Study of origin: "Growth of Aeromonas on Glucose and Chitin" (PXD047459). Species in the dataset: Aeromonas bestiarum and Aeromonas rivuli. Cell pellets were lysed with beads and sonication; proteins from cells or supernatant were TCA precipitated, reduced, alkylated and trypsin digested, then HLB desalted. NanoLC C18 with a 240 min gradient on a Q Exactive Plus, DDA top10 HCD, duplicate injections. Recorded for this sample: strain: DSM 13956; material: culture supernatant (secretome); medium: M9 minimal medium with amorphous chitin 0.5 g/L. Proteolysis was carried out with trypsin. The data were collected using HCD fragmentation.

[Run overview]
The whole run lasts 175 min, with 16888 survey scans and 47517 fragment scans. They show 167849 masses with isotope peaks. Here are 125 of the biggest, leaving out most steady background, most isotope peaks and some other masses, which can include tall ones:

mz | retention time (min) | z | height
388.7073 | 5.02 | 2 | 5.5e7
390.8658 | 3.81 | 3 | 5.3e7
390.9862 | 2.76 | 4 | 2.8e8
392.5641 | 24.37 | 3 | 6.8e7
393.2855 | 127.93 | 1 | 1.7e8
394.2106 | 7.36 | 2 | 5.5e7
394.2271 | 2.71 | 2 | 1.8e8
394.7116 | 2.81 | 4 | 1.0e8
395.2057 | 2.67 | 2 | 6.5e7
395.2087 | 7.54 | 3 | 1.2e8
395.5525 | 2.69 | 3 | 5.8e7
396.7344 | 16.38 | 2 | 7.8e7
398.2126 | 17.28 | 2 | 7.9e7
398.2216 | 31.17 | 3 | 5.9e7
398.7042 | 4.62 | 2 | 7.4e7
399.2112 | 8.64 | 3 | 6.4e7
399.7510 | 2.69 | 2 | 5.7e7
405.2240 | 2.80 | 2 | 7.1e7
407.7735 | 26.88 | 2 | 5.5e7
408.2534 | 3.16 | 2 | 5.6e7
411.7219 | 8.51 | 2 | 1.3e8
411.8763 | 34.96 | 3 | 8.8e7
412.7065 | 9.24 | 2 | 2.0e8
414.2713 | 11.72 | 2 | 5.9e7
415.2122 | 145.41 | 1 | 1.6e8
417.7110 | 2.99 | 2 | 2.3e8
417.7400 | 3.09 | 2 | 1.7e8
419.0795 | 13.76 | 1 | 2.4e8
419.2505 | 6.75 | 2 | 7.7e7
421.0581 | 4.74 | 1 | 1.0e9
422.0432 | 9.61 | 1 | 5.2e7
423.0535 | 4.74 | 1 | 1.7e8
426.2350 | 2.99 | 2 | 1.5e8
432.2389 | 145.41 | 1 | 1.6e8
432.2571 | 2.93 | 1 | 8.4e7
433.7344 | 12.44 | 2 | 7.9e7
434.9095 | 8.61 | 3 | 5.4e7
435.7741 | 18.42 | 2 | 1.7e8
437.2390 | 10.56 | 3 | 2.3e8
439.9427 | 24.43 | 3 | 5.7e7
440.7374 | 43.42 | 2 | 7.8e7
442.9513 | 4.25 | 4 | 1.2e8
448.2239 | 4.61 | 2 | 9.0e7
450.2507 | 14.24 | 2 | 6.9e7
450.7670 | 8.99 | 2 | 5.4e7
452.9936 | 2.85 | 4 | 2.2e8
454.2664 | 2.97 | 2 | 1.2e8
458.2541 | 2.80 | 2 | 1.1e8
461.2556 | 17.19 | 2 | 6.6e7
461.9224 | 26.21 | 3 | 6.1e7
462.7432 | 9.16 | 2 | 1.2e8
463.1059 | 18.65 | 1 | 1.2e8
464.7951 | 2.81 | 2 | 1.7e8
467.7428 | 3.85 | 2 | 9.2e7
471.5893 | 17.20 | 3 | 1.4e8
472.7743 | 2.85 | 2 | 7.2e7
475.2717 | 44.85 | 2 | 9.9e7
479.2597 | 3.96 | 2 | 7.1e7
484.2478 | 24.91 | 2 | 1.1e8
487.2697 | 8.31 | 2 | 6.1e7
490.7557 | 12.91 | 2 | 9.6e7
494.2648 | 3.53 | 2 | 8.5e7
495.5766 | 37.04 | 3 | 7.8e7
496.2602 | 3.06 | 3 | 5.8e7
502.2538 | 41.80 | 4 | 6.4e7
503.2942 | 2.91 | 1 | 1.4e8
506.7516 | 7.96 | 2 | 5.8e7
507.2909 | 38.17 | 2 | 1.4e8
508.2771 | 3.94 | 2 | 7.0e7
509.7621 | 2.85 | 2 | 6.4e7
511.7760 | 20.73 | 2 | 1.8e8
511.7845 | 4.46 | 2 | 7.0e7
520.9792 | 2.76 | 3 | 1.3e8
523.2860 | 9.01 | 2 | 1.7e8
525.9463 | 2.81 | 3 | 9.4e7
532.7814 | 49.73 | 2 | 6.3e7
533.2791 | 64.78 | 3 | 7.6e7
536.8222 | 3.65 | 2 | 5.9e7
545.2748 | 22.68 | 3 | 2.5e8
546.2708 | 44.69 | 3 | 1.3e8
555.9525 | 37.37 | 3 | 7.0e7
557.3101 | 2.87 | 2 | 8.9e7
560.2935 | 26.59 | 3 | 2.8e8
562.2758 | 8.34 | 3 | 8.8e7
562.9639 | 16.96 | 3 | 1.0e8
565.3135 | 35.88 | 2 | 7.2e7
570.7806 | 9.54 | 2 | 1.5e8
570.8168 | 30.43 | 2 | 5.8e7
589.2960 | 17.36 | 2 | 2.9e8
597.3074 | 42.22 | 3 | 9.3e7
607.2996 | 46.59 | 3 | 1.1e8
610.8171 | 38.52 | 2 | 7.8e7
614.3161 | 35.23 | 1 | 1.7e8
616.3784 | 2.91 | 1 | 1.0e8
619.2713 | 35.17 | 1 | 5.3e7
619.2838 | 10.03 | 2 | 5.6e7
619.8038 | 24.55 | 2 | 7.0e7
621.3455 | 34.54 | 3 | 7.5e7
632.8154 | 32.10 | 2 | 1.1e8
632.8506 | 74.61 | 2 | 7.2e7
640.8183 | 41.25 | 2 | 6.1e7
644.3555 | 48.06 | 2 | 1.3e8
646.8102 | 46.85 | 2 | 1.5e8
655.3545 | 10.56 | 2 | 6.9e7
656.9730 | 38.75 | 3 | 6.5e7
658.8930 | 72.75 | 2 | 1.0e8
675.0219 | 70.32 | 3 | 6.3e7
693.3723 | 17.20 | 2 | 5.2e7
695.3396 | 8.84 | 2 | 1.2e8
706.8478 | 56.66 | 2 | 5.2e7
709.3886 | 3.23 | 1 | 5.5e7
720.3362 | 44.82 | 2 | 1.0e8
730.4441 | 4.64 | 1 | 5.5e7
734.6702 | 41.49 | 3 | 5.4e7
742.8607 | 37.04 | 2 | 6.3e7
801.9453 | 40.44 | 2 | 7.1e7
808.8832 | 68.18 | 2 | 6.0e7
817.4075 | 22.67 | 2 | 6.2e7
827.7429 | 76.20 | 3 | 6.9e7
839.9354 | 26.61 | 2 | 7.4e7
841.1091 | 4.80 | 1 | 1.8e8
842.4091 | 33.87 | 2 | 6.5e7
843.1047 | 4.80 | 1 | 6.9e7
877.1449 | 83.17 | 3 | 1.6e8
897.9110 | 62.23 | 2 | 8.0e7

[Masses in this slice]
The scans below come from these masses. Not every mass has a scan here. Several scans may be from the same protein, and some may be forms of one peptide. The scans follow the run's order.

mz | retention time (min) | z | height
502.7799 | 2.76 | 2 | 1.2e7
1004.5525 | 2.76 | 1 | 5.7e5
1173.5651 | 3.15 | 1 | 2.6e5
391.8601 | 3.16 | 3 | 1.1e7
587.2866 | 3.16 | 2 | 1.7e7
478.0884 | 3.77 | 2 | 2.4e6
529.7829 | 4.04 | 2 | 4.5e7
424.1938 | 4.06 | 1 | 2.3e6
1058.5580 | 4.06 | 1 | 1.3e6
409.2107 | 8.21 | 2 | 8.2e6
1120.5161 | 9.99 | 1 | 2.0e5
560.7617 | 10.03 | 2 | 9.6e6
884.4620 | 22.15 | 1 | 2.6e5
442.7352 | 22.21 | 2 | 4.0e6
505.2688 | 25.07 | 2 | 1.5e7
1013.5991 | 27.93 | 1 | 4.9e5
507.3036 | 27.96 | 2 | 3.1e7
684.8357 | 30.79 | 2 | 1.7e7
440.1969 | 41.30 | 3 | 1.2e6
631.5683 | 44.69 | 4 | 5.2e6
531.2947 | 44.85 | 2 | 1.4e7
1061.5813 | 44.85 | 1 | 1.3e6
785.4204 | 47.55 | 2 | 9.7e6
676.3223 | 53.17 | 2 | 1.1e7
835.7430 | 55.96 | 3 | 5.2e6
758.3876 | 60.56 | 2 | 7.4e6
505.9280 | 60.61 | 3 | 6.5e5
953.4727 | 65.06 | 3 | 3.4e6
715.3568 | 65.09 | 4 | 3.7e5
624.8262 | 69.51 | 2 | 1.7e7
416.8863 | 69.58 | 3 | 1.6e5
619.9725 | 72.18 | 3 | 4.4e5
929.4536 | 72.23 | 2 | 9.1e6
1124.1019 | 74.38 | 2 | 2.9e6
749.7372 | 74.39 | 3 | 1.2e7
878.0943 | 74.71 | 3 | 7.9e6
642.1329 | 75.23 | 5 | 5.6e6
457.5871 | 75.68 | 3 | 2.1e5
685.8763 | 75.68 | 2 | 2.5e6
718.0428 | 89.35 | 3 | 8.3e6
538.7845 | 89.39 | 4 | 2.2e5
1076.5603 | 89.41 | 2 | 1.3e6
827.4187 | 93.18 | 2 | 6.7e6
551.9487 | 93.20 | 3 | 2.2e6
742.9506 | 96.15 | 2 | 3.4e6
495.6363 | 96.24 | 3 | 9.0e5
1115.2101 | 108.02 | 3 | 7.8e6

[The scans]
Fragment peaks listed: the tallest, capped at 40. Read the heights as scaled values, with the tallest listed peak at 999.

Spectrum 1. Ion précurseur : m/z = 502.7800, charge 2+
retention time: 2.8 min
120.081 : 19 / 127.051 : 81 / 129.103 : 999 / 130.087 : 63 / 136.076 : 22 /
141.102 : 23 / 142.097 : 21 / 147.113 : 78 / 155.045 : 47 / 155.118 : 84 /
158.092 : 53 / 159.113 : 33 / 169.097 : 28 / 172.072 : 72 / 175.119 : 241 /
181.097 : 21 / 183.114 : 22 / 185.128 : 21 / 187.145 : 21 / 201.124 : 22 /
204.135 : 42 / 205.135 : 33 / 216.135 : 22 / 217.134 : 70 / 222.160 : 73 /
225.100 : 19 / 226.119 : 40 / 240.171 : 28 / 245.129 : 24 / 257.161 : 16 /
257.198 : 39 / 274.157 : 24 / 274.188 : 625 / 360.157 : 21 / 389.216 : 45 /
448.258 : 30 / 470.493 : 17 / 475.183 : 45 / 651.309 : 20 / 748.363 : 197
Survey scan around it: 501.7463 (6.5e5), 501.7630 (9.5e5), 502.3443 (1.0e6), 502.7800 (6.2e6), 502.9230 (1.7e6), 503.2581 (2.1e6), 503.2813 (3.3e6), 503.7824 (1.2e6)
Fragment ions: immonium F at 120.081, y1-NH3 at 158.092, y1 at 175.119, b2-NH3 at 240.171, y2-NH3 at 257.161, b2 at 257.198, y2 at 274.188, int(PFD) at 360.157, y3 at 389.216, int(PFDD) at 475.183, y5 at 651.309, y6 at 748.363
Top candidate: KKPFDDVR 99%

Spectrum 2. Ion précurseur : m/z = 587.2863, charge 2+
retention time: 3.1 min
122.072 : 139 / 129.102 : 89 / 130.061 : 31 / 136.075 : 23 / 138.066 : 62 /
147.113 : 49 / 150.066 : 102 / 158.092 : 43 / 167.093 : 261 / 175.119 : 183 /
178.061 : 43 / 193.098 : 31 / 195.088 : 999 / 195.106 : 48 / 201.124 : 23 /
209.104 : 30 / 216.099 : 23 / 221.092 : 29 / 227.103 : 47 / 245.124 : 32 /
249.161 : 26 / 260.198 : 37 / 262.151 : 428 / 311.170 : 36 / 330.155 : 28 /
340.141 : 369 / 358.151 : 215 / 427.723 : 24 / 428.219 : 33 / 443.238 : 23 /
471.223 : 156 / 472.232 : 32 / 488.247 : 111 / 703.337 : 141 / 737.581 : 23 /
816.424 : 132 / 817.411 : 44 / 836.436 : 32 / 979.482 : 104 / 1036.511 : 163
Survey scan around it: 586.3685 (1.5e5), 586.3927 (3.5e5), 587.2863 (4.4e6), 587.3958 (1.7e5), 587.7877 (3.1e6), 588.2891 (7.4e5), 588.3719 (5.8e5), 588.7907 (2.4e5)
Fragment ions: immonium Y at 136.075, y1-NH3 at 158.092, a2 at 167.093, y1 at 175.119, int(GY-CO) at 193.098, b2 at 195.088, int(IS) at 201.124, int(SQ) at 216.099, int(GY) at 221.092, int(PE) at 227.103, y2-NH3 at 245.124, y2 at 262.151, a3 at 330.155, b3-H2O at 340.141, b3 at 358.151, y4-NH3 at 471.223, y4 at 488.247, y6 at 703.337, y7 at 816.424, y8 at 979.482, y9 at 1036.511
Top candidate: HGYISQPESR 99%

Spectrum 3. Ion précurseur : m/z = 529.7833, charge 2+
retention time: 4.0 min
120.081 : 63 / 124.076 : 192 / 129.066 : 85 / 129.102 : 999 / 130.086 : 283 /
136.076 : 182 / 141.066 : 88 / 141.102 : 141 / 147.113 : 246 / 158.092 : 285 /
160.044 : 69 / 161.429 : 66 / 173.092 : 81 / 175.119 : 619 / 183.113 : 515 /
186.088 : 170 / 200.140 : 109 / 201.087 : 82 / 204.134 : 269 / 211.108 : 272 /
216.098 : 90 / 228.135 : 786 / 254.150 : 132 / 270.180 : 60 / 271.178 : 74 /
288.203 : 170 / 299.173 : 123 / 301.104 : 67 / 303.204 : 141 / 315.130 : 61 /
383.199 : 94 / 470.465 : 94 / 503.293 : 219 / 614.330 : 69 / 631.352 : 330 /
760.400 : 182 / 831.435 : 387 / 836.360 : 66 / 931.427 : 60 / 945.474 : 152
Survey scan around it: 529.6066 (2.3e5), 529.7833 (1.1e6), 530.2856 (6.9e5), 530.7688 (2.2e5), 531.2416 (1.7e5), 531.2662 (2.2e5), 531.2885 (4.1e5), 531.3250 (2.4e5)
Fragment ions: y1-NH3 at 158.092, int(AE-CO) at 173.092, y1 at 175.119, int(NA) at 186.088, a2 at 200.140, int(AE) at 201.087, b2-NH3 at 211.108, int(QS) at 216.098, b2 at 228.135, a3 at 271.178, y2 at 288.203, b3 at 299.173, int(NAE) at 315.130, y4 at 503.293, y5-NH3 at 614.330, y5 at 631.352, y6 at 760.400, y7 at 831.435, y8 at 945.474
Top candidate: INAEQSQIR 99%

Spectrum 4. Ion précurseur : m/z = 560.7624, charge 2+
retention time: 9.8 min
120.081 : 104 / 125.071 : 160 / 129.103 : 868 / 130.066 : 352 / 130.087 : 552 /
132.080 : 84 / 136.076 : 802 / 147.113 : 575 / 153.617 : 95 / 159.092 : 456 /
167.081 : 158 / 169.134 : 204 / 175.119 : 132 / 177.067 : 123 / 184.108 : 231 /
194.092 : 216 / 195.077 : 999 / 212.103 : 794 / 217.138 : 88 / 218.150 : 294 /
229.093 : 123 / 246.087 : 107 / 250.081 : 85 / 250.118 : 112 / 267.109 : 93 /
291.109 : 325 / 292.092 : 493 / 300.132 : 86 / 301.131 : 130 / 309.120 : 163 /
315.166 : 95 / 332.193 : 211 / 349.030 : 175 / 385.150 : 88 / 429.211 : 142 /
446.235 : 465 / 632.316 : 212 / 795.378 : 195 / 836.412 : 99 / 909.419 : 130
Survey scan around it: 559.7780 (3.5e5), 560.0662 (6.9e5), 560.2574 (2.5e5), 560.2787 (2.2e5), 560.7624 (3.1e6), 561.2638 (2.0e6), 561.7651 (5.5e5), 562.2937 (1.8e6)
Fragment ions: y1-H2O at 129.103, y1-NH3 at 130.087, immonium Y at 136.076, y1 at 147.113, immonium W at 159.092, a2 at 184.108, b2-H2O at 194.092, b2-NH3 at 195.077, b2 at 212.103, y2 at 218.150, int(NN) at 229.093, int(NNA) at 300.132, int(WN) at 301.131, b3-NH3 at 309.120, y3-NH3 at 315.166, y3 at 332.193, y4-NH3 at 429.211, y4 at 446.235, y5 at 632.316, y6 at 795.378, y7 at 909.419
Top candidate: NPNYWNNAK 99%

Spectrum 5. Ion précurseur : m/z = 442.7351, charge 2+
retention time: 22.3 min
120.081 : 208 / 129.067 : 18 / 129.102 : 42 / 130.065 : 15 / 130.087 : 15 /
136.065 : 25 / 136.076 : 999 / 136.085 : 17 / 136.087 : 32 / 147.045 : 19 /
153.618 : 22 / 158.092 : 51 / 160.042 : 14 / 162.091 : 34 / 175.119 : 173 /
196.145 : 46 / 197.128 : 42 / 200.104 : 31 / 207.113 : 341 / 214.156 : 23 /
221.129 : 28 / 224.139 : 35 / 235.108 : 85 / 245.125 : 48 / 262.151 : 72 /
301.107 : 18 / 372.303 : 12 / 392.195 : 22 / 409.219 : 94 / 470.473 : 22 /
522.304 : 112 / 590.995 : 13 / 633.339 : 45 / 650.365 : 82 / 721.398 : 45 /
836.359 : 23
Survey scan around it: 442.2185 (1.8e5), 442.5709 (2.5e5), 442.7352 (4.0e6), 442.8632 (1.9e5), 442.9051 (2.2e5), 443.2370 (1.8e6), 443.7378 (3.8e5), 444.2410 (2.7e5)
Fragment ions: immonium F at 120.081, immonium Y at 136.076, y1-NH3 at 158.092, y1 at 175.119, int(AQ) at 200.104, a2 at 207.113, b2 at 235.108, y2-NH3 at 245.125, y2 at 262.151, y3-NH3 at 392.195, y3 at 409.219, y4 at 522.304, y5-NH3 at 633.339, y5 at 650.365, y6 at 721.398
Top candidate: YAQLFSR 99%

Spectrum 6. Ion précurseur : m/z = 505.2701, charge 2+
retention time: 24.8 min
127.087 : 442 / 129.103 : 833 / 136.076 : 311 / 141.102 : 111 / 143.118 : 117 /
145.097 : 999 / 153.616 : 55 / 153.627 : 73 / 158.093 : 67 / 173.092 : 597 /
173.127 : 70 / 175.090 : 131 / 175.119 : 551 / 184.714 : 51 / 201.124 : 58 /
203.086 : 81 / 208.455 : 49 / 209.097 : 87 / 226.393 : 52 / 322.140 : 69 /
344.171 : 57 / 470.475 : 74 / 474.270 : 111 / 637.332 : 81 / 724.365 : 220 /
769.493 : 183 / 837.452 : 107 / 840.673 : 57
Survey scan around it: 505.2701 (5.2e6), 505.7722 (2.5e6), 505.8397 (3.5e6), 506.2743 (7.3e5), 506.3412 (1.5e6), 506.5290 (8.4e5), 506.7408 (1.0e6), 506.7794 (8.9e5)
Fragment ions: immonium Y at 136.076, a2 at 145.097, y1-NH3 at 158.093, b2 at 173.092, int(LS-CO) at 173.127, y1 at 175.119, int(LS) at 201.124, int(SYA) at 322.140, y4 at 474.270, y5 at 637.332, y6 at 724.365, y7 at 837.452
Top candidate: TALSYAIDR 90%

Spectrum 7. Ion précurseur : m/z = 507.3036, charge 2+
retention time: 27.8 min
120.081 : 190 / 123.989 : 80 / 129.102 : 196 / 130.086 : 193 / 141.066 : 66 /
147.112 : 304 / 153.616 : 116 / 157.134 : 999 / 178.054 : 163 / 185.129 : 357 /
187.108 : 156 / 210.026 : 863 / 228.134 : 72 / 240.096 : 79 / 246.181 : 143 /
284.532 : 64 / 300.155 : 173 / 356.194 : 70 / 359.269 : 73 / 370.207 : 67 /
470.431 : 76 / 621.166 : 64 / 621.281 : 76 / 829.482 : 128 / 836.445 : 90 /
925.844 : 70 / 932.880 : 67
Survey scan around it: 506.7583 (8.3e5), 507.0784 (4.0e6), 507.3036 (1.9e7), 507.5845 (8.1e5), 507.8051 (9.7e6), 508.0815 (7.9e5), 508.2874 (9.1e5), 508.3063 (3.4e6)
Fragment ions: y1-H2O at 129.102, y1-NH3 at 130.086, y1 at 147.112, a2 at 157.134, b2 at 185.129, int(VQ) at 228.134, y2 at 246.181, b3 at 300.155, int(VQQ) at 356.194, y3 at 359.269, int(QQL) at 370.207, y7 at 829.482
Top candidate: LADVQQLVK 90%

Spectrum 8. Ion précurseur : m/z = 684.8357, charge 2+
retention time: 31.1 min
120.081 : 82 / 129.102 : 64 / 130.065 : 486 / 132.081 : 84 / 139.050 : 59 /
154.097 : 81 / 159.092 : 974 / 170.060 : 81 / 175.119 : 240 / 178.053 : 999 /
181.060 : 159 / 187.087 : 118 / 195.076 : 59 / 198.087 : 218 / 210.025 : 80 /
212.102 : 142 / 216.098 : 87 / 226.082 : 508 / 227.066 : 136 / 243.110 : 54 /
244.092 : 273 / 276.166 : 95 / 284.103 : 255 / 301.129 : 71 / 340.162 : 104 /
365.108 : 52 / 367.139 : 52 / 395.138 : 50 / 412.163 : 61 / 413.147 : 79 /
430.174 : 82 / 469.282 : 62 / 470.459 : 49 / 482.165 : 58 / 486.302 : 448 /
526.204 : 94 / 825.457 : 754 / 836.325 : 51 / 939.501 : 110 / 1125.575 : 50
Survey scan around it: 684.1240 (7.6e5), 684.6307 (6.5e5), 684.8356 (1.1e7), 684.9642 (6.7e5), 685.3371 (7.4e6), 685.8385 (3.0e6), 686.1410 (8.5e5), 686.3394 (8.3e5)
Fragment ions: immonium W at 159.092, y1 at 175.119, int(NP) at 212.102, a2 at 216.098, b2-H2O at 226.082, b2-NH3 at 227.066, int(NQ) at 243.110, b2 at 244.092, y2 at 276.166, int(WN) at 301.129, int(PNQ) at 340.162, b3-H2O at 412.163, b3-NH3 at 413.147, b3 at 430.174, y4 at 486.302, b4-H2O at 526.204, y7 at 825.457, y8 at 939.501, y9 at 1125.575
Top candidate: QDWNPNQPLTR 99%

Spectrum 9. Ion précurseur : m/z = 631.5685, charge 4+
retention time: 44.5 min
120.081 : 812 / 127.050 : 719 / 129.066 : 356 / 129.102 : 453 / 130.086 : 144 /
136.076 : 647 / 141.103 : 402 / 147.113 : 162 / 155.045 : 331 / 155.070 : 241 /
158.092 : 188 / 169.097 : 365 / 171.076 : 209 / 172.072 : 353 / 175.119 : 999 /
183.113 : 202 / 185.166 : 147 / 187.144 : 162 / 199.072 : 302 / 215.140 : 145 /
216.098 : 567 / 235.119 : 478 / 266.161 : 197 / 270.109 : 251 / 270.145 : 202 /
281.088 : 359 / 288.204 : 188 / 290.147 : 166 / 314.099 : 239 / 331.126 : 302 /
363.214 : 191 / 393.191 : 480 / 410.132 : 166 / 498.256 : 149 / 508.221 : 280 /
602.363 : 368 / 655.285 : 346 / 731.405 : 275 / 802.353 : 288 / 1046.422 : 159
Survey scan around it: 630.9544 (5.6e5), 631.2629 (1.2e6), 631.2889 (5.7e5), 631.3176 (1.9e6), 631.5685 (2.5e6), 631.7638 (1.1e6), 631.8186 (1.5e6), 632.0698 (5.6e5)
Fragment ions: b2-NH3 at 155.045, y1-NH3 at 158.092, b2 at 172.072, y1 at 175.119, int(PAT) at 270.145, y2 at 288.204, int(ESN) at 331.126, int(PHK) at 363.214, int(PATLD) at 498.256, y5 at 602.363, y6 at 731.405
Top candidate: GNGSEPATLDPHKTEGTVESNILR picked at isotope +1 60%

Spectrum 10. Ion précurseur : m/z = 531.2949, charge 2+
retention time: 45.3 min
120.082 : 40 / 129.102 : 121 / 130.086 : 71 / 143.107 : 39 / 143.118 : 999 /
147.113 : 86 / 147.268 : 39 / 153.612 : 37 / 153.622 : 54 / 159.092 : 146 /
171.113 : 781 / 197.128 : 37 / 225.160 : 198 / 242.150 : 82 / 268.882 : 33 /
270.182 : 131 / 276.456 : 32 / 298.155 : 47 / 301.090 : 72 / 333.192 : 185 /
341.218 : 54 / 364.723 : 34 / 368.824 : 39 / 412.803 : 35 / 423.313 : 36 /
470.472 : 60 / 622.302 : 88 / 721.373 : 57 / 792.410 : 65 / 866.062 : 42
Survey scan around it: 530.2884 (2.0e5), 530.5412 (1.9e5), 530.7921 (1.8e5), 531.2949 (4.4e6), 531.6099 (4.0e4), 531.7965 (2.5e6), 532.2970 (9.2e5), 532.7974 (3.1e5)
Fragment ions: y1-H2O at 129.102, y1-NH3 at 130.086, a2 at 143.118, y1 at 147.113, immonium W at 159.092, b2 at 171.113, int(AVA) at 242.150, b3 at 270.182, y2 at 333.192, b4 at 341.218, y5 at 622.302, y6 at 721.373, y7 at 792.410
Top candidate: VAVAVASMWK 99%

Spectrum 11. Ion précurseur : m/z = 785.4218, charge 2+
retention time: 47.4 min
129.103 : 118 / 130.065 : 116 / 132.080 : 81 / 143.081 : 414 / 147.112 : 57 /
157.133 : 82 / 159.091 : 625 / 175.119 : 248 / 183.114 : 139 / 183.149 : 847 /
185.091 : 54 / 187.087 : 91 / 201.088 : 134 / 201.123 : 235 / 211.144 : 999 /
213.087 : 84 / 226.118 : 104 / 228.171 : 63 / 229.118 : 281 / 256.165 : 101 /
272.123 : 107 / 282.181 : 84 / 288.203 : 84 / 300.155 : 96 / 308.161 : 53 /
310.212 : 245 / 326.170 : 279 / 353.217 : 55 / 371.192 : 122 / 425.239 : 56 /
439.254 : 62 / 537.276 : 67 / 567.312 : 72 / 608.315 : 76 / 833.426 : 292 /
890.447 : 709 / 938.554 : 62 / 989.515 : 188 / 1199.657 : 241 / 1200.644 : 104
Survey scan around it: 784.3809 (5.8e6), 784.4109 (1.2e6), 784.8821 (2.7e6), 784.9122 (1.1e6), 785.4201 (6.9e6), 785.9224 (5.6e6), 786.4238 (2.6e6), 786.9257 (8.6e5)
Fragment ions: b2 at 143.081, y1 at 175.119, a3 at 228.171, b3 at 256.165, int(AID) at 300.155, int(PLV) at 310.212, int(IDP) at 326.170, b4 at 371.192, int(DPLV) at 425.239, int(IDPL) at 439.254, y4 at 537.276, y5 at 608.315, y7 at 833.426, y8 at 890.447, y9 at 989.515, y11 at 1199.657
Top candidate: AAIDPLVGPQAYQAR 99%

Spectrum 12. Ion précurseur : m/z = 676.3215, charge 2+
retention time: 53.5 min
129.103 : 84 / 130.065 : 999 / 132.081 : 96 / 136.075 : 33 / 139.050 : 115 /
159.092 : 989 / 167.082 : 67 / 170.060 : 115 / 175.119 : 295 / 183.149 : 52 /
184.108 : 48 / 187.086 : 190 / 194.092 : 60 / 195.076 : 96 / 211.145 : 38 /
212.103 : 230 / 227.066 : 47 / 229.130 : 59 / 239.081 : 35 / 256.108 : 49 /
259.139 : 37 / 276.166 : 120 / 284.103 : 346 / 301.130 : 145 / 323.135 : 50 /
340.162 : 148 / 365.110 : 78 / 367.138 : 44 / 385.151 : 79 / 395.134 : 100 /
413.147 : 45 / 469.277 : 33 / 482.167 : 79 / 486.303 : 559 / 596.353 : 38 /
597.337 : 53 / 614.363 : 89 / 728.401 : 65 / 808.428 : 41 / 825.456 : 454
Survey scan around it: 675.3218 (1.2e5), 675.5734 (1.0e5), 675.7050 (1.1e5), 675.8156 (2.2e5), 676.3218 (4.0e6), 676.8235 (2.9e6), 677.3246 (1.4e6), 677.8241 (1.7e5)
Compared with scan 8, the neutral mass is about 17.03 Da lighter. The peaks in common include that scan's y1, y2, y4 and y7. Moved by the same mass: that scan's b2 to 227.066, b3 to 413.147.
Fragment ions: immonium W at 159.092, y1 at 175.119, int(PL-CO) at 183.149, int(NP-CO) at 184.108, int(PL) at 211.145, int(NP) at 212.103, b2 at 227.066, y2-NH3 at 259.139, y2 at 276.166, int(WN) at 301.130, int(PNQ) at 340.162, a3 at 385.151, b3-H2O at 395.134, b3 at 413.147, y4-NH3 at 469.277, y4 at 486.303, y5-H2O at 596.353, y5-NH3 at 597.337, y5 at 614.363, y6 at 728.401, y7-NH3 at 808.428, y7 at 825.456
Top candidate: (-17.03)-QDWNPNQPLTR 99%

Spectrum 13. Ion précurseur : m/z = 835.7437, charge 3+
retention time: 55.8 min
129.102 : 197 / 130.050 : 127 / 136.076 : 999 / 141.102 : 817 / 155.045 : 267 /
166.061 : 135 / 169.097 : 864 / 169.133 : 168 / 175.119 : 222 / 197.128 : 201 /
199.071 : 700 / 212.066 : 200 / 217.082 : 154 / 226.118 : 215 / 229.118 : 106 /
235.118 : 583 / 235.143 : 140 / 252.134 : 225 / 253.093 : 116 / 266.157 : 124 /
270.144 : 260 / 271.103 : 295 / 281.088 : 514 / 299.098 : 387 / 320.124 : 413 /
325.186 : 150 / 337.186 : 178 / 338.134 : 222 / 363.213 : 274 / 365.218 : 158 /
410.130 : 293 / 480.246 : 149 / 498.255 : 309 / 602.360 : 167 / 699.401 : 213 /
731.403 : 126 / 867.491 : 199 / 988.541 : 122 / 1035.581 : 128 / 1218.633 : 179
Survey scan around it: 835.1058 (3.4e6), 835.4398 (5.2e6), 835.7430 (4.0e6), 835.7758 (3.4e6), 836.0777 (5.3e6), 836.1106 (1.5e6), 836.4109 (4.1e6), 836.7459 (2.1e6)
Fragment ions: b2 at 155.045, y1 at 175.119, b3 at 212.066, int(PAT-H2O) at 252.134, int(PAT) at 270.144, a4 at 271.103, b4-H2O at 281.088, b4 at 299.098, int(PHK) at 363.213, b5-H2O at 410.130, int(PATLD) at 498.255, y5 at 602.360, y6 at 731.403, y9 at 988.541, y11 at 1218.633
Top candidate: GN(-17.03)GSEPATLDPHKTEGTVESNILR 40%

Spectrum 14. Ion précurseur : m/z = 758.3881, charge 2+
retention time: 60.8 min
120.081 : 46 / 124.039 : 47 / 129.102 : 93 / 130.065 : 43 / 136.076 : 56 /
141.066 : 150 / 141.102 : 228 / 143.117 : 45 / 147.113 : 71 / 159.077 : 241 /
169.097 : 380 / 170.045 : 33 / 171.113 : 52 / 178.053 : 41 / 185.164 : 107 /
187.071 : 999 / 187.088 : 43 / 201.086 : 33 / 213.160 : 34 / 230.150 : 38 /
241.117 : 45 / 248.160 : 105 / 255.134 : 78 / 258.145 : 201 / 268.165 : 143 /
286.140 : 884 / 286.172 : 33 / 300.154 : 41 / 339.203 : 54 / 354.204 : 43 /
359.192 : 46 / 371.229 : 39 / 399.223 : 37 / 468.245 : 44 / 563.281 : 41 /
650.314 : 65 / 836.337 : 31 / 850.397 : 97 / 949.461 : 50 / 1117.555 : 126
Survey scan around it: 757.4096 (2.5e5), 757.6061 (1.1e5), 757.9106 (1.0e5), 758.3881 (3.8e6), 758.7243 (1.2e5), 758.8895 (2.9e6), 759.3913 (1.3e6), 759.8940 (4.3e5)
Fragment ions: y1-H2O at 129.102, int(PA-CO) at 141.102, int(AV-CO) at 143.117, y1 at 147.113, a2 at 159.077, int(PA) at 169.097, int(AV) at 171.113, int(VL-CO) at 185.164, b2 at 187.071, int(AE) at 201.086, int(VL) at 213.160, y2-H2O at 230.150, y2 at 248.160, a3 at 258.145, int(PAV) at 268.165, b3 at 286.140, int(VAE) at 300.154, int(PAVA) at 339.203, y3-H2O at 359.192, a4 at 371.229, b4 at 399.223, int(PAVAE) at 468.245, y4 at 563.281, y5 at 650.314, y7 at 850.397, y8 at 949.461, y10 at 1117.555
Top candidate: GEVLPAVAESWETK 99%

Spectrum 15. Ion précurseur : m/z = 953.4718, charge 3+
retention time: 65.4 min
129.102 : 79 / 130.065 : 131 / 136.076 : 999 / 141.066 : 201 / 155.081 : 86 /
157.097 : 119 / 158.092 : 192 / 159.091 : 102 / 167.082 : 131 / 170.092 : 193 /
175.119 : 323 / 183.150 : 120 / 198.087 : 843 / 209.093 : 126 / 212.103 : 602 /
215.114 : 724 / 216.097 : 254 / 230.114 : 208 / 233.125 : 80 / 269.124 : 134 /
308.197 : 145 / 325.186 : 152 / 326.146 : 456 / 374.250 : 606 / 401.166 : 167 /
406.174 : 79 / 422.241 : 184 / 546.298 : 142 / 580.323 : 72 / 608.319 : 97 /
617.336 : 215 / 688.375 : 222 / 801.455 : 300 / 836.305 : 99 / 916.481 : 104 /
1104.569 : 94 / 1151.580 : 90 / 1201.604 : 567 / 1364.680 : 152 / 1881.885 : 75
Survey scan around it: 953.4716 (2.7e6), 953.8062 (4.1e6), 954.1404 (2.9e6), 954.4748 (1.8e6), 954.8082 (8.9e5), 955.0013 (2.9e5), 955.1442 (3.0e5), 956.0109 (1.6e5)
Fragment ions: immonium Y at 136.076, y1-NH3 at 158.092, immonium W at 159.091, y1 at 175.119, b3-H2O at 198.087, int(TQ-H2O) at 212.103, b3 at 216.097, int(TQ) at 230.114, int(PPL) at 308.197, int(PLN) at 325.186, b4-H2O at 326.146, y3 at 374.250, int(PSTD) at 401.166, int(PPLN) at 422.241, y5 at 546.298, int(PPLNW) at 608.319, y6 at 617.336, y7 at 688.375, y8 at 801.455, y9 at 916.481, y11 at 1104.569, y12 at 1201.604, y13 at 1364.680
Top candidate: GGTQPPLNWSQGGTIYPSTDLAAGDKAR 90%

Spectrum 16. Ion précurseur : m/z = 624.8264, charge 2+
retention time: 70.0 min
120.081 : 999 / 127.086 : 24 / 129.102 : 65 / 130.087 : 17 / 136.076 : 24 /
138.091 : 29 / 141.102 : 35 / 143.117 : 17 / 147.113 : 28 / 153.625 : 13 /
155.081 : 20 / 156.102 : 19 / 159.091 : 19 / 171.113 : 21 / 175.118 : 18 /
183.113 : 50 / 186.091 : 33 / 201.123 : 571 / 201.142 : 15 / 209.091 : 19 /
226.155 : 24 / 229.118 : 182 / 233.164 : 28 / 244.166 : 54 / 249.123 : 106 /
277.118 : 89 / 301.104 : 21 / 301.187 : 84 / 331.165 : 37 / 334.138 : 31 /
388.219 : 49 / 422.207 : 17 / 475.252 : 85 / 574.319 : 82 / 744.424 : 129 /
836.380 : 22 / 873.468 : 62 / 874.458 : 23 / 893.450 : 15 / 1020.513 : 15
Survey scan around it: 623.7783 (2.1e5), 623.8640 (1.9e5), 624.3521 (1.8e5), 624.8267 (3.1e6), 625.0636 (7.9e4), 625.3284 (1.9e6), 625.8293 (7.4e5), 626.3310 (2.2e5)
Fragment ions: immonium F at 120.081, int(GP-CO) at 127.086, y1-H2O at 129.102, y1-NH3 at 130.087, int(GL-CO) at 143.117, y1 at 147.113, int(GP) at 155.081, int(GL) at 171.113, a2 at 201.123, y2-H2O at 226.155, b2 at 229.118, y2 at 244.166, int(FE-CO) at 249.123, int(FE) at 277.118, y3 at 301.187, int(FEG) at 334.138, y4 at 388.219, y5 at 475.252, y6 at 574.319, y8 at 744.424, y9 at 873.468
Top candidate: DLFEGLVSSGPK 99%

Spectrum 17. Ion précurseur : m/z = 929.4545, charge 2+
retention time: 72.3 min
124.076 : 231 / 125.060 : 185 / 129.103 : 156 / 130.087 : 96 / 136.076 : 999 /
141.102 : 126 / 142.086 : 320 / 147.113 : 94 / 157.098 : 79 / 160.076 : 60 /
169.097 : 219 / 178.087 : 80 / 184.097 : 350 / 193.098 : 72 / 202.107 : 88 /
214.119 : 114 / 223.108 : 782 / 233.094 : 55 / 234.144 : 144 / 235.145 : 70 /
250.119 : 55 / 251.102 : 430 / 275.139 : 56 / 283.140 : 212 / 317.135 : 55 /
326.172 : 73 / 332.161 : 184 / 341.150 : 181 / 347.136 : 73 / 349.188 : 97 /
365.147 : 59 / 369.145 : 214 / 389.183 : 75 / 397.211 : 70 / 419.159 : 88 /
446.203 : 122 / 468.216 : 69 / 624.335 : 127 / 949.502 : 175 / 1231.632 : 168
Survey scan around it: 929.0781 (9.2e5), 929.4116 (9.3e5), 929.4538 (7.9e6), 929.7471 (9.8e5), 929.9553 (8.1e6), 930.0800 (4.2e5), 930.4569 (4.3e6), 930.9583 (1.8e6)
Fragment ions: y1-H2O at 129.103, y1-NH3 at 130.087, immonium Y at 136.076, int(PA-CO) at 141.102, y1 at 147.113, int(VG) at 157.098, int(PA) at 169.097, int(VGG) at 214.119, a2 at 223.108, b2-H2O at 233.094, y2 at 234.144, b2 at 251.102, int(PAN) at 283.140, int(PLD) at 326.172, b3-H2O at 332.161, b4-H2O at 389.183, y3 at 397.211, b5-H2O at 446.203, y5 at 624.335, y8 at 949.502, y11 at 1231.632
Top candidate: SYVGGYPANPLDNLYSK 90%

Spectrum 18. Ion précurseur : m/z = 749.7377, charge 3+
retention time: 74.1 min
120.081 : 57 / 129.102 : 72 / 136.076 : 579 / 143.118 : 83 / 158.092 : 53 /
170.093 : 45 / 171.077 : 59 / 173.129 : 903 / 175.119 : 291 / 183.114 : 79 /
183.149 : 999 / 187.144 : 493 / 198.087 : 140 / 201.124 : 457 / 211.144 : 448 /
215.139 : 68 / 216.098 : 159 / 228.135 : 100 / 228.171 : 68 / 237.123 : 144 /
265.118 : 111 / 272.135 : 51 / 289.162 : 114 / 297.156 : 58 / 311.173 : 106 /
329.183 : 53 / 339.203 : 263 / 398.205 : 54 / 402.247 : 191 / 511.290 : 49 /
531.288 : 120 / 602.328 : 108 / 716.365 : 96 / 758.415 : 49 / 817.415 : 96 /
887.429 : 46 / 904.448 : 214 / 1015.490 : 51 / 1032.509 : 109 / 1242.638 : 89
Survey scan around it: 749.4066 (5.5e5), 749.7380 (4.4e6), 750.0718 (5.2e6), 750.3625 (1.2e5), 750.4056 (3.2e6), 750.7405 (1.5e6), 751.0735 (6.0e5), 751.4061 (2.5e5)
Fragment ions: immonium Y at 136.076, y1-NH3 at 158.092, a2 at 173.129, y1 at 175.119, b2-H2O at 183.114, int(LP-CO) at 183.149, int(NT-H2O) at 198.087, b2 at 201.124, int(LP) at 211.144, int(NT) at 216.098, int(IN) at 228.135, int(TY-CO) at 237.123, int(TY) at 265.118, y2-NH3 at 272.135, y2 at 289.162, int(INT-H2O) at 311.173, int(INT) at 329.183, int(PIQ) at 339.203, y3 at 402.247, b5-H2O at 511.290, y4 at 531.288, y5 at 602.328, y6 at 716.365, y7 at 817.415, y8-NH3 at 887.429, y8 at 904.448, y9-NH3 at 1015.490, y9 at 1032.509, y11 at 1242.638
Top candidate: TVINTVTYLPIQSTNAELNR 99%

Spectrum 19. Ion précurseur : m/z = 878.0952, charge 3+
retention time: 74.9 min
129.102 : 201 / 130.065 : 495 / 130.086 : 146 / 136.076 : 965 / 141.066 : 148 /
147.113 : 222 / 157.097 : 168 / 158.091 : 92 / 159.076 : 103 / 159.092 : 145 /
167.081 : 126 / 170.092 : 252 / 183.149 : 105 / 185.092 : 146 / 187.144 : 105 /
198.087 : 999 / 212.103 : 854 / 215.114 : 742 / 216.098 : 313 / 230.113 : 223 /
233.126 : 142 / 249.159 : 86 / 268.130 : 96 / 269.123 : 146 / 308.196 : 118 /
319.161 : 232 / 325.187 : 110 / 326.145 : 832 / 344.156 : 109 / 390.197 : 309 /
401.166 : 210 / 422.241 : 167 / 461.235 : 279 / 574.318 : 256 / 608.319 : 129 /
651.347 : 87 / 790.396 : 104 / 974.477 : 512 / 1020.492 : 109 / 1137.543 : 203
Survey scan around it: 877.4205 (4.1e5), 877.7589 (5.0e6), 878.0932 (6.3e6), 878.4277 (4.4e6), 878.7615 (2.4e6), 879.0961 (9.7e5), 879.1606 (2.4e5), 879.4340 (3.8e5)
Fragment ions: y1-H2O at 129.102, y1-NH3 at 130.086, immonium Y at 136.076, int(GT-H2O) at 141.066, y1 at 147.113, int(PS-CO) at 157.097, int(GT) at 159.076, immonium W at 159.092, int(PS-H2O) at 167.081, int(PS) at 185.092, b3-H2O at 198.087, int(TQ-H2O) at 212.103, b3 at 216.098, int(TQ) at 230.113, int(PPL) at 308.196, y3 at 319.161, int(PLN) at 325.187, b4-H2O at 326.145, b4 at 344.156, y4 at 390.197, int(PSTD) at 401.166, int(PPLN) at 422.241, y5 at 461.235, y6 at 574.318, int(PPLNW) at 608.319, b7 at 651.347, y8 at 790.396, y10 at 974.477, b10-H2O at 1020.492, y11 at 1137.543
Top candidate: GGTQPPLNWSQGGTIYPSTDLAAGDK picked at isotope +1 90%

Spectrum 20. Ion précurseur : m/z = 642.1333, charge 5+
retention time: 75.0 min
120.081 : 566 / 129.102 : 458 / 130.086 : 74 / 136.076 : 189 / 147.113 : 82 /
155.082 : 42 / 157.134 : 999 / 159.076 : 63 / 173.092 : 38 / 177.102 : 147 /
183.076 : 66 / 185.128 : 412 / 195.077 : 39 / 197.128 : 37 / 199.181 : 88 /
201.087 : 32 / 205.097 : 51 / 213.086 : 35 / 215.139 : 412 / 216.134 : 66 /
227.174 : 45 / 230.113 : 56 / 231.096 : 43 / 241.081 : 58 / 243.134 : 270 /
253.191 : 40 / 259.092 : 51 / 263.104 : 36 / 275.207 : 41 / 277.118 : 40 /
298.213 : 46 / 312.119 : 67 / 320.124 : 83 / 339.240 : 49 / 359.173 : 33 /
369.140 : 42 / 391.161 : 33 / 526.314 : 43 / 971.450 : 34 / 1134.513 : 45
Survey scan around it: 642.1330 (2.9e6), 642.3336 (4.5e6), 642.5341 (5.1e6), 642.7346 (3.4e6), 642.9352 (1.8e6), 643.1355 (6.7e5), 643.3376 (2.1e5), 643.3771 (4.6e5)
Fragment ions: immonium F at 120.081, y1-H2O at 129.102, y1-NH3 at 130.086, immonium Y at 136.076, y1 at 147.113, a2 at 157.134, int(AS) at 159.076, int(EA-CO) at 173.092, int(GF-CO) at 177.102, int(EA-H2O) at 183.076, b2 at 185.128, int(LL-CO) at 199.181, int(EA) at 201.087, int(GF) at 205.097, int(LE-CO) at 215.139, int(SK) at 216.134, int(LL) at 227.174, int(EE-CO) at 231.096, int(EE-H2O) at 241.081, int(LE) at 243.134, int(EE) at 259.092, int(FD) at 263.104, y2 at 275.207, int(FE) at 277.118, b3 at 298.213, int(GFD) at 320.124, int(KPL) at 339.240, int(AGFD) at 391.161, y4 at 526.314, y8 at 971.450, y9 at 1134.513
Top candidate: ALLEEAGFDASKPLKFELLYNTDDNHKK 90%

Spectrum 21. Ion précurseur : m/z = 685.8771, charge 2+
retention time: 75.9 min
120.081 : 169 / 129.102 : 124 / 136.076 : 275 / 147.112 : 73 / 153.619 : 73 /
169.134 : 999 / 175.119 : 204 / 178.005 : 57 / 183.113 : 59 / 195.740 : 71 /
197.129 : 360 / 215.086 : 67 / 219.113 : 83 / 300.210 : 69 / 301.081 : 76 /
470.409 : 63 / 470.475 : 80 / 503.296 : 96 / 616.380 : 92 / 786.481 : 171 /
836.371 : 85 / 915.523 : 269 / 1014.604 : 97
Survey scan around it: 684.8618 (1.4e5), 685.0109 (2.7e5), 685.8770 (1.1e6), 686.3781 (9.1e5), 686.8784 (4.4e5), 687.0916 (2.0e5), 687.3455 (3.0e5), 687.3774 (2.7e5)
Fragment ions: y1 at 175.119, y4 at 503.296, y5 at 616.380, y7 at 786.481, y8 at 915.523, y9 at 1014.604
Top candidate: AGMPVEGLINTLR 99%

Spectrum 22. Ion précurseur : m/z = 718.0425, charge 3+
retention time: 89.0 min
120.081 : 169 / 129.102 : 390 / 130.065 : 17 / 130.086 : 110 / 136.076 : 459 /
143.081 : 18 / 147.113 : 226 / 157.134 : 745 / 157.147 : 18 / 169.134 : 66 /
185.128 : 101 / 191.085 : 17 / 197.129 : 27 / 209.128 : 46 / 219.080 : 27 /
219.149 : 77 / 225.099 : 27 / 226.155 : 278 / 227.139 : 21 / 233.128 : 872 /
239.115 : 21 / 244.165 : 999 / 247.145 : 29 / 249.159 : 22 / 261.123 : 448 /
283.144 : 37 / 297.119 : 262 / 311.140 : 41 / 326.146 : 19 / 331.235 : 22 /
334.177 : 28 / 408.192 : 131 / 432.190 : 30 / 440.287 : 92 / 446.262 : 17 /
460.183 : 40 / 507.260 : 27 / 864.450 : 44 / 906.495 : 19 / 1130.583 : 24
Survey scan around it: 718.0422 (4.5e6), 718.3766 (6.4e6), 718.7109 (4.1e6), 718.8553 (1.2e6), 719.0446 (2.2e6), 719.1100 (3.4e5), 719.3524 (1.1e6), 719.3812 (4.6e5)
Fragment ions: immonium F at 120.081, y1-H2O at 129.102, y1-NH3 at 130.086, immonium Y at 136.076, y1 at 147.113, a2 at 157.134, int(PV-CO) at 169.134, b2 at 185.128, int(SM-CO) at 191.085, int(PV) at 197.129, int(SM) at 219.080, int(FV-CO) at 219.149, int(SH) at 225.099, y2-H2O at 226.155, y2-NH3 at 227.139, int(PY-CO) at 233.128, int(HT) at 239.115, y2 at 244.165, int(FV) at 247.145, int(PY) at 261.123, int(YF-CO) at 283.144, int(YF) at 311.140, int(SHT) at 326.146, int(FVS) at 334.177, int(PYF) at 408.192, y4 at 440.287, int(PYFV) at 507.260, y8 at 906.495, y10 at 1130.583
Top candidate: AIPYFVSMLSHTTTYPVPK 90%

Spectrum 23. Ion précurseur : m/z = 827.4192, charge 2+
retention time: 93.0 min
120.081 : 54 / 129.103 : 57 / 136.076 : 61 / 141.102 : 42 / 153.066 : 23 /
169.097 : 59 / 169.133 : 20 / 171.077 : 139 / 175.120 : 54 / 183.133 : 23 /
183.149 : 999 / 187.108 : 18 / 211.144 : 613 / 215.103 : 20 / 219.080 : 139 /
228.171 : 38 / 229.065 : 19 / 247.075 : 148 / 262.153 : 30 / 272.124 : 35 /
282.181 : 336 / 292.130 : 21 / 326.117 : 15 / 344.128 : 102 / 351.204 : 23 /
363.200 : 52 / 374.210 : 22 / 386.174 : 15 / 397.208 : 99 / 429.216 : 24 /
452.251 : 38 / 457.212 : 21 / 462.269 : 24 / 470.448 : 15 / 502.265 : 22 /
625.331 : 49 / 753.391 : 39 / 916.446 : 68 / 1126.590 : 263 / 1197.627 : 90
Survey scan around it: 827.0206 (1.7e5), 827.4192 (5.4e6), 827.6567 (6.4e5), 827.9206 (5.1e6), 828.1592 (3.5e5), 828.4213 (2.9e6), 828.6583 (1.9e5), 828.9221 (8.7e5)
Fragment ions: immonium Y at 136.076, y1 at 175.120, a2 at 219.080, b2-H2O at 229.065, b2 at 247.075, y2 at 262.153, int(PIA) at 282.181, b3-H2O at 326.117, b3 at 344.128, y3 at 363.200, int(PIY) at 374.210, a4 at 429.216, b4 at 457.212, y4 at 462.269, int(PIYQ) at 502.265, y5 at 625.331, y6 at 753.391, y7 at 916.446, y9 at 1126.590, y10 at 1197.627
Top candidate: DMPIAPIYQYVTSR 99%

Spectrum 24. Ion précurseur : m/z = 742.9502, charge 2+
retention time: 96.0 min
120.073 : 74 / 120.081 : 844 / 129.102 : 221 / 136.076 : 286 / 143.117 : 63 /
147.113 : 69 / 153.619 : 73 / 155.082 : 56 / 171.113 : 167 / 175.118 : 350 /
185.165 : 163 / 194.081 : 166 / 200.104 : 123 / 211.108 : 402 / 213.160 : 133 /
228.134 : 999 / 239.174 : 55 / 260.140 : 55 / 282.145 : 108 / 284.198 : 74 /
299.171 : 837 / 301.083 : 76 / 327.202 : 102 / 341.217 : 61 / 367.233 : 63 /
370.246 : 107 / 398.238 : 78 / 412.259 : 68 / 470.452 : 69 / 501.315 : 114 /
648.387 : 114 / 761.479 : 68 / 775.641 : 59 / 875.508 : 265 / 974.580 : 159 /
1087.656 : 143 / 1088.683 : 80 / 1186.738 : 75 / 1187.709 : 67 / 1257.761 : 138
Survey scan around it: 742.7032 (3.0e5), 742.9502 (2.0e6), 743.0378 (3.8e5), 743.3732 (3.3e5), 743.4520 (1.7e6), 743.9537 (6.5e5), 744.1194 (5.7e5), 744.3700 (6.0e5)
Fragment ions: immonium F at 120.081, int(AV-CO) at 143.117, int(AV) at 171.113, y1 at 175.118, int(VL-CO) at 185.165, int(QA) at 200.104, b2-NH3 at 211.108, int(VL) at 213.160, b2 at 228.134, b3-NH3 at 282.145, int(AVL) at 284.198, b3 at 299.171, int(LVN) at 327.202, y3-NH3 at 370.246, b4 at 398.238, y5 at 501.315, y6 at 648.387, y7 at 761.479, y8 at 875.508, y9 at 974.580, y10 at 1087.656, y11 at 1186.738, y12 at 1257.761
Top candidate: VQAVLVNIFGGIVR 99%

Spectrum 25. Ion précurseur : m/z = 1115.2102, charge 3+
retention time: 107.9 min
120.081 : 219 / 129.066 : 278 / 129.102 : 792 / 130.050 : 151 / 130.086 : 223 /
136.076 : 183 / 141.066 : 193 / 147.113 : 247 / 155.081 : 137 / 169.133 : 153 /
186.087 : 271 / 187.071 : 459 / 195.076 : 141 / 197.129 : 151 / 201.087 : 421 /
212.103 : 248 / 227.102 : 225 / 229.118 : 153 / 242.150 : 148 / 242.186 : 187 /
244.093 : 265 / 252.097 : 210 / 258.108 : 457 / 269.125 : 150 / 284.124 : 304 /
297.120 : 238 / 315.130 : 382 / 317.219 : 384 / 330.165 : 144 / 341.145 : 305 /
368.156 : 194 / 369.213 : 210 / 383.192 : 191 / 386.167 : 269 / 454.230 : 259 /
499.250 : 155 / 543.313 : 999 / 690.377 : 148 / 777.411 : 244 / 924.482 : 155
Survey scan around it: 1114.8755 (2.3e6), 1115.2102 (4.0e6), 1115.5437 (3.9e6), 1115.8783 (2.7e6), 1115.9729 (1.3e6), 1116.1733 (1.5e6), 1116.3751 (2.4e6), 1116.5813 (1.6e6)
Fragment ions: immonium F at 120.081, b2 at 129.066, y1-H2O at 129.102, y1-NH3 at 130.086, immonium Y at 136.076, y1 at 147.113, b3 at 186.087, int(GE) at 187.071, int(EA) at 201.087, int(PE) at 227.102, int(LD) at 229.118, int(LQ) at 242.150, y2-H2O at 242.186, int(GGE) at 244.093, int(GEA) at 258.108, int(PEG) at 284.124, b4-H2O at 297.120, b4 at 315.130, y3 at 317.219, int(TLD) at 330.165, b5-H2O at 368.156, b5 at 386.167, y8-NH3^2 at 454.230, b6 at 499.250, y5 at 543.313, y6 at 690.377, y7 at 777.411, y8 at 924.482
Top candidate: AGGEALQQTLDLM(+15.99)LKDPSAGDYQFSFPEGLK picked at isotope +1 80%

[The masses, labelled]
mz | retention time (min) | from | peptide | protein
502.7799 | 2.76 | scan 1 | KKPFDDVR | ABC transporter substrate-binding protein (A0AAW7I207)
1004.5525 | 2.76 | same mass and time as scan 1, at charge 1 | KKPFDDVR | ABC transporter substrate-binding protein (A0AAW7I207)
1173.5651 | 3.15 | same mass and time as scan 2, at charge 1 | HGYISQPESR | gbpA
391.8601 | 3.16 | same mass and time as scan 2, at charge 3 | HGYISQPESR | gbpA
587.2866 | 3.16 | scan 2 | HGYISQPESR | gbpA
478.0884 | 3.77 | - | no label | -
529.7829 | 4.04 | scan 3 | INAEQSQIR | gbpA
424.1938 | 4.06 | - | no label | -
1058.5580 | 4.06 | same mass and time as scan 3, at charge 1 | INAEQSQIR | gbpA
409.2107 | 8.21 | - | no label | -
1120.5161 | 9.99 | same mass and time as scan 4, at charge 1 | NPNYWNNAK | ABC transporter substrate-binding protein (A0AAW7I207)
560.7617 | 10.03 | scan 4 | NPNYWNNAK | ABC transporter substrate-binding protein (A0AAW7I207)
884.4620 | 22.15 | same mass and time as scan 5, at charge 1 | YAQLFSR | trpA
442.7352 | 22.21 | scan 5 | YAQLFSR | trpA
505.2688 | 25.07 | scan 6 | TALSYAIDR | ABC transporter substrate-binding protein (A0AAW7I207)
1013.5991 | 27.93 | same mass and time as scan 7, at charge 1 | LADVQQLVK | ABC transporter substrate-binding protein (A0AAW7I207)
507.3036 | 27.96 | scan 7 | LADVQQLVK | ABC transporter substrate-binding protein (A0AAW7I207)
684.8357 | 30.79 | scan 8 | QDWNPNQPLTR | gbpA
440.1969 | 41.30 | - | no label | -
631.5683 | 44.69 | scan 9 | GNGSEPATLDPHKTEGTVESNILR picked at isotope +1 (uncertain) | ABC transporter substrate-binding protein (A0AAW7I207), if the peptide is right
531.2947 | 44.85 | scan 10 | VAVAVASMWK | ABC transporter substrate-binding protein (A0AAW7I207)
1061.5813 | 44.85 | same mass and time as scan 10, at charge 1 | VAVAVASMWK | ABC transporter substrate-binding protein (A0AAW7I207)
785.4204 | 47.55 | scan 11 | AAIDPLVGPQAYQAR | sucC
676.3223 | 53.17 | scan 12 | (-17.03)-QDWNPNQPLTR | gbpA
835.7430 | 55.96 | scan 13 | GN(-17.03)GSEPATLDPHKTEGTVESNILR (only a guess) | ABC transporter substrate-binding protein (A0AAW7I207), if the peptide is right
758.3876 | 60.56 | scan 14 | GEVLPAVAESWETK | ABC transporter substrate-binding protein (A0AAW7I207)
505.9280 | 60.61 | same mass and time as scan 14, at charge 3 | GEVLPAVAESWETK | ABC transporter substrate-binding protein (A0AAW7I207)
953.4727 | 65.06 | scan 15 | GGTQPPLNWSQGGTIYPSTDLAAGDKAR | gbpA
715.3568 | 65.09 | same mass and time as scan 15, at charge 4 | GGTQPPLNWSQGGTIYPSTDLAAGDKAR | gbpA
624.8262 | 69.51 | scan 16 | DLFEGLVSSGPK | ABC transporter substrate-binding protein (A0AAW7I207)
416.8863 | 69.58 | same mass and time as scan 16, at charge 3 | DLFEGLVSSGPK | ABC transporter substrate-binding protein (A0AAW7I207)
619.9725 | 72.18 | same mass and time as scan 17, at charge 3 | SYVGGYPANPLDNLYSK | ABC transporter substrate-binding protein (A0AAW7I207)
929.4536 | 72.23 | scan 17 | SYVGGYPANPLDNLYSK | ABC transporter substrate-binding protein (A0AAW7I207)
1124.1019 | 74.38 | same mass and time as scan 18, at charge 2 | TVINTVTYLPIQSTNAELNR | ABC transporter substrate-binding protein (A0AAW7I207)
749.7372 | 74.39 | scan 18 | TVINTVTYLPIQSTNAELNR | ABC transporter substrate-binding protein (A0AAW7I207)
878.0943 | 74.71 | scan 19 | GGTQPPLNWSQGGTIYPSTDLAAGDK picked at isotope +1 | gbpA
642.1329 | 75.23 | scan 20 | ALLEEAGFDASKPLKFELLYNTDDNHKK | ABC transporter substrate-binding protein (A0AAW7I207)
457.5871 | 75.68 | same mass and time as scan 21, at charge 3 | AGMPVEGLINTLR | trpA
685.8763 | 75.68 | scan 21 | AGMPVEGLINTLR | trpA
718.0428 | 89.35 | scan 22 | AIPYFVSMLSHTTTYPVPK | ABC transporter substrate-binding protein (A0AAW7I207)
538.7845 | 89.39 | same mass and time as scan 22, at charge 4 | AIPYFVSMLSHTTTYPVPK | ABC transporter substrate-binding protein (A0AAW7I207)
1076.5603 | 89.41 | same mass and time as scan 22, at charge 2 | AIPYFVSMLSHTTTYPVPK | ABC transporter substrate-binding protein (A0AAW7I207)
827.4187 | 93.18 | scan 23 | DMPIAPIYQYVTSR | ABC transporter substrate-binding protein (A0AAW7I207)
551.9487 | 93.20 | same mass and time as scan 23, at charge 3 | DMPIAPIYQYVTSR | ABC transporter substrate-binding protein (A0AAW7I207)
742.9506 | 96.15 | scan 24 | VQAVLVNIFGGIVR | sucC
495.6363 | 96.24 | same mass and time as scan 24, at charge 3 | VQAVLVNIFGGIVR | sucC
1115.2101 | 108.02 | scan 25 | AGGEALQQTLDLM(+15.99)LKDPSAGDYQFSFPEGLK picked at isotope +1 (uncertain) | gbpA, if the peptide is right

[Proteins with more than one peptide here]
- Scans 1, 4, 6, 7, 10, 14, 16, 17, 18, 20, 22 and 23: 12 peptides of ABC transporter substrate-binding protein (OB935_15755, A0AAW7I207, Aeromonas bestiarum). These scans cover residues 34-42, 67-92, 176-194, 232-260, 305-312, 315-323, 370-407, 499-512 and 516-532 of its 539 residues. Scans 9 and 13 may belong here too.
- Scans 2, 3, 8, 12, 15 and 19: 5 peptides of N-acetylglucosamine-binding protein GbpA (gbpA, A0ABT7Q0R4, Aeromonas bestiarum). These scans cover residues 25-34, 123-133, 193-220 and 258-266 of its 473 residues. Scan 25 may belong here too.
- Scans 5 and 21: 2 peptides of Tryptophan synthase alpha chain (trpA, A0AA42VD75, Aeromonas caviae). These scans cover residues 4-10 and 189-201 of its 268 residues.
- Scans 11 and 24: 2 peptides of Succinate--CoA ligase [ADP-forming] subunit beta (sucC, A0AAP4JDH0, Aeromonas bestiarum). These scans cover residues 147-161 and 311-324 of its 388 residues.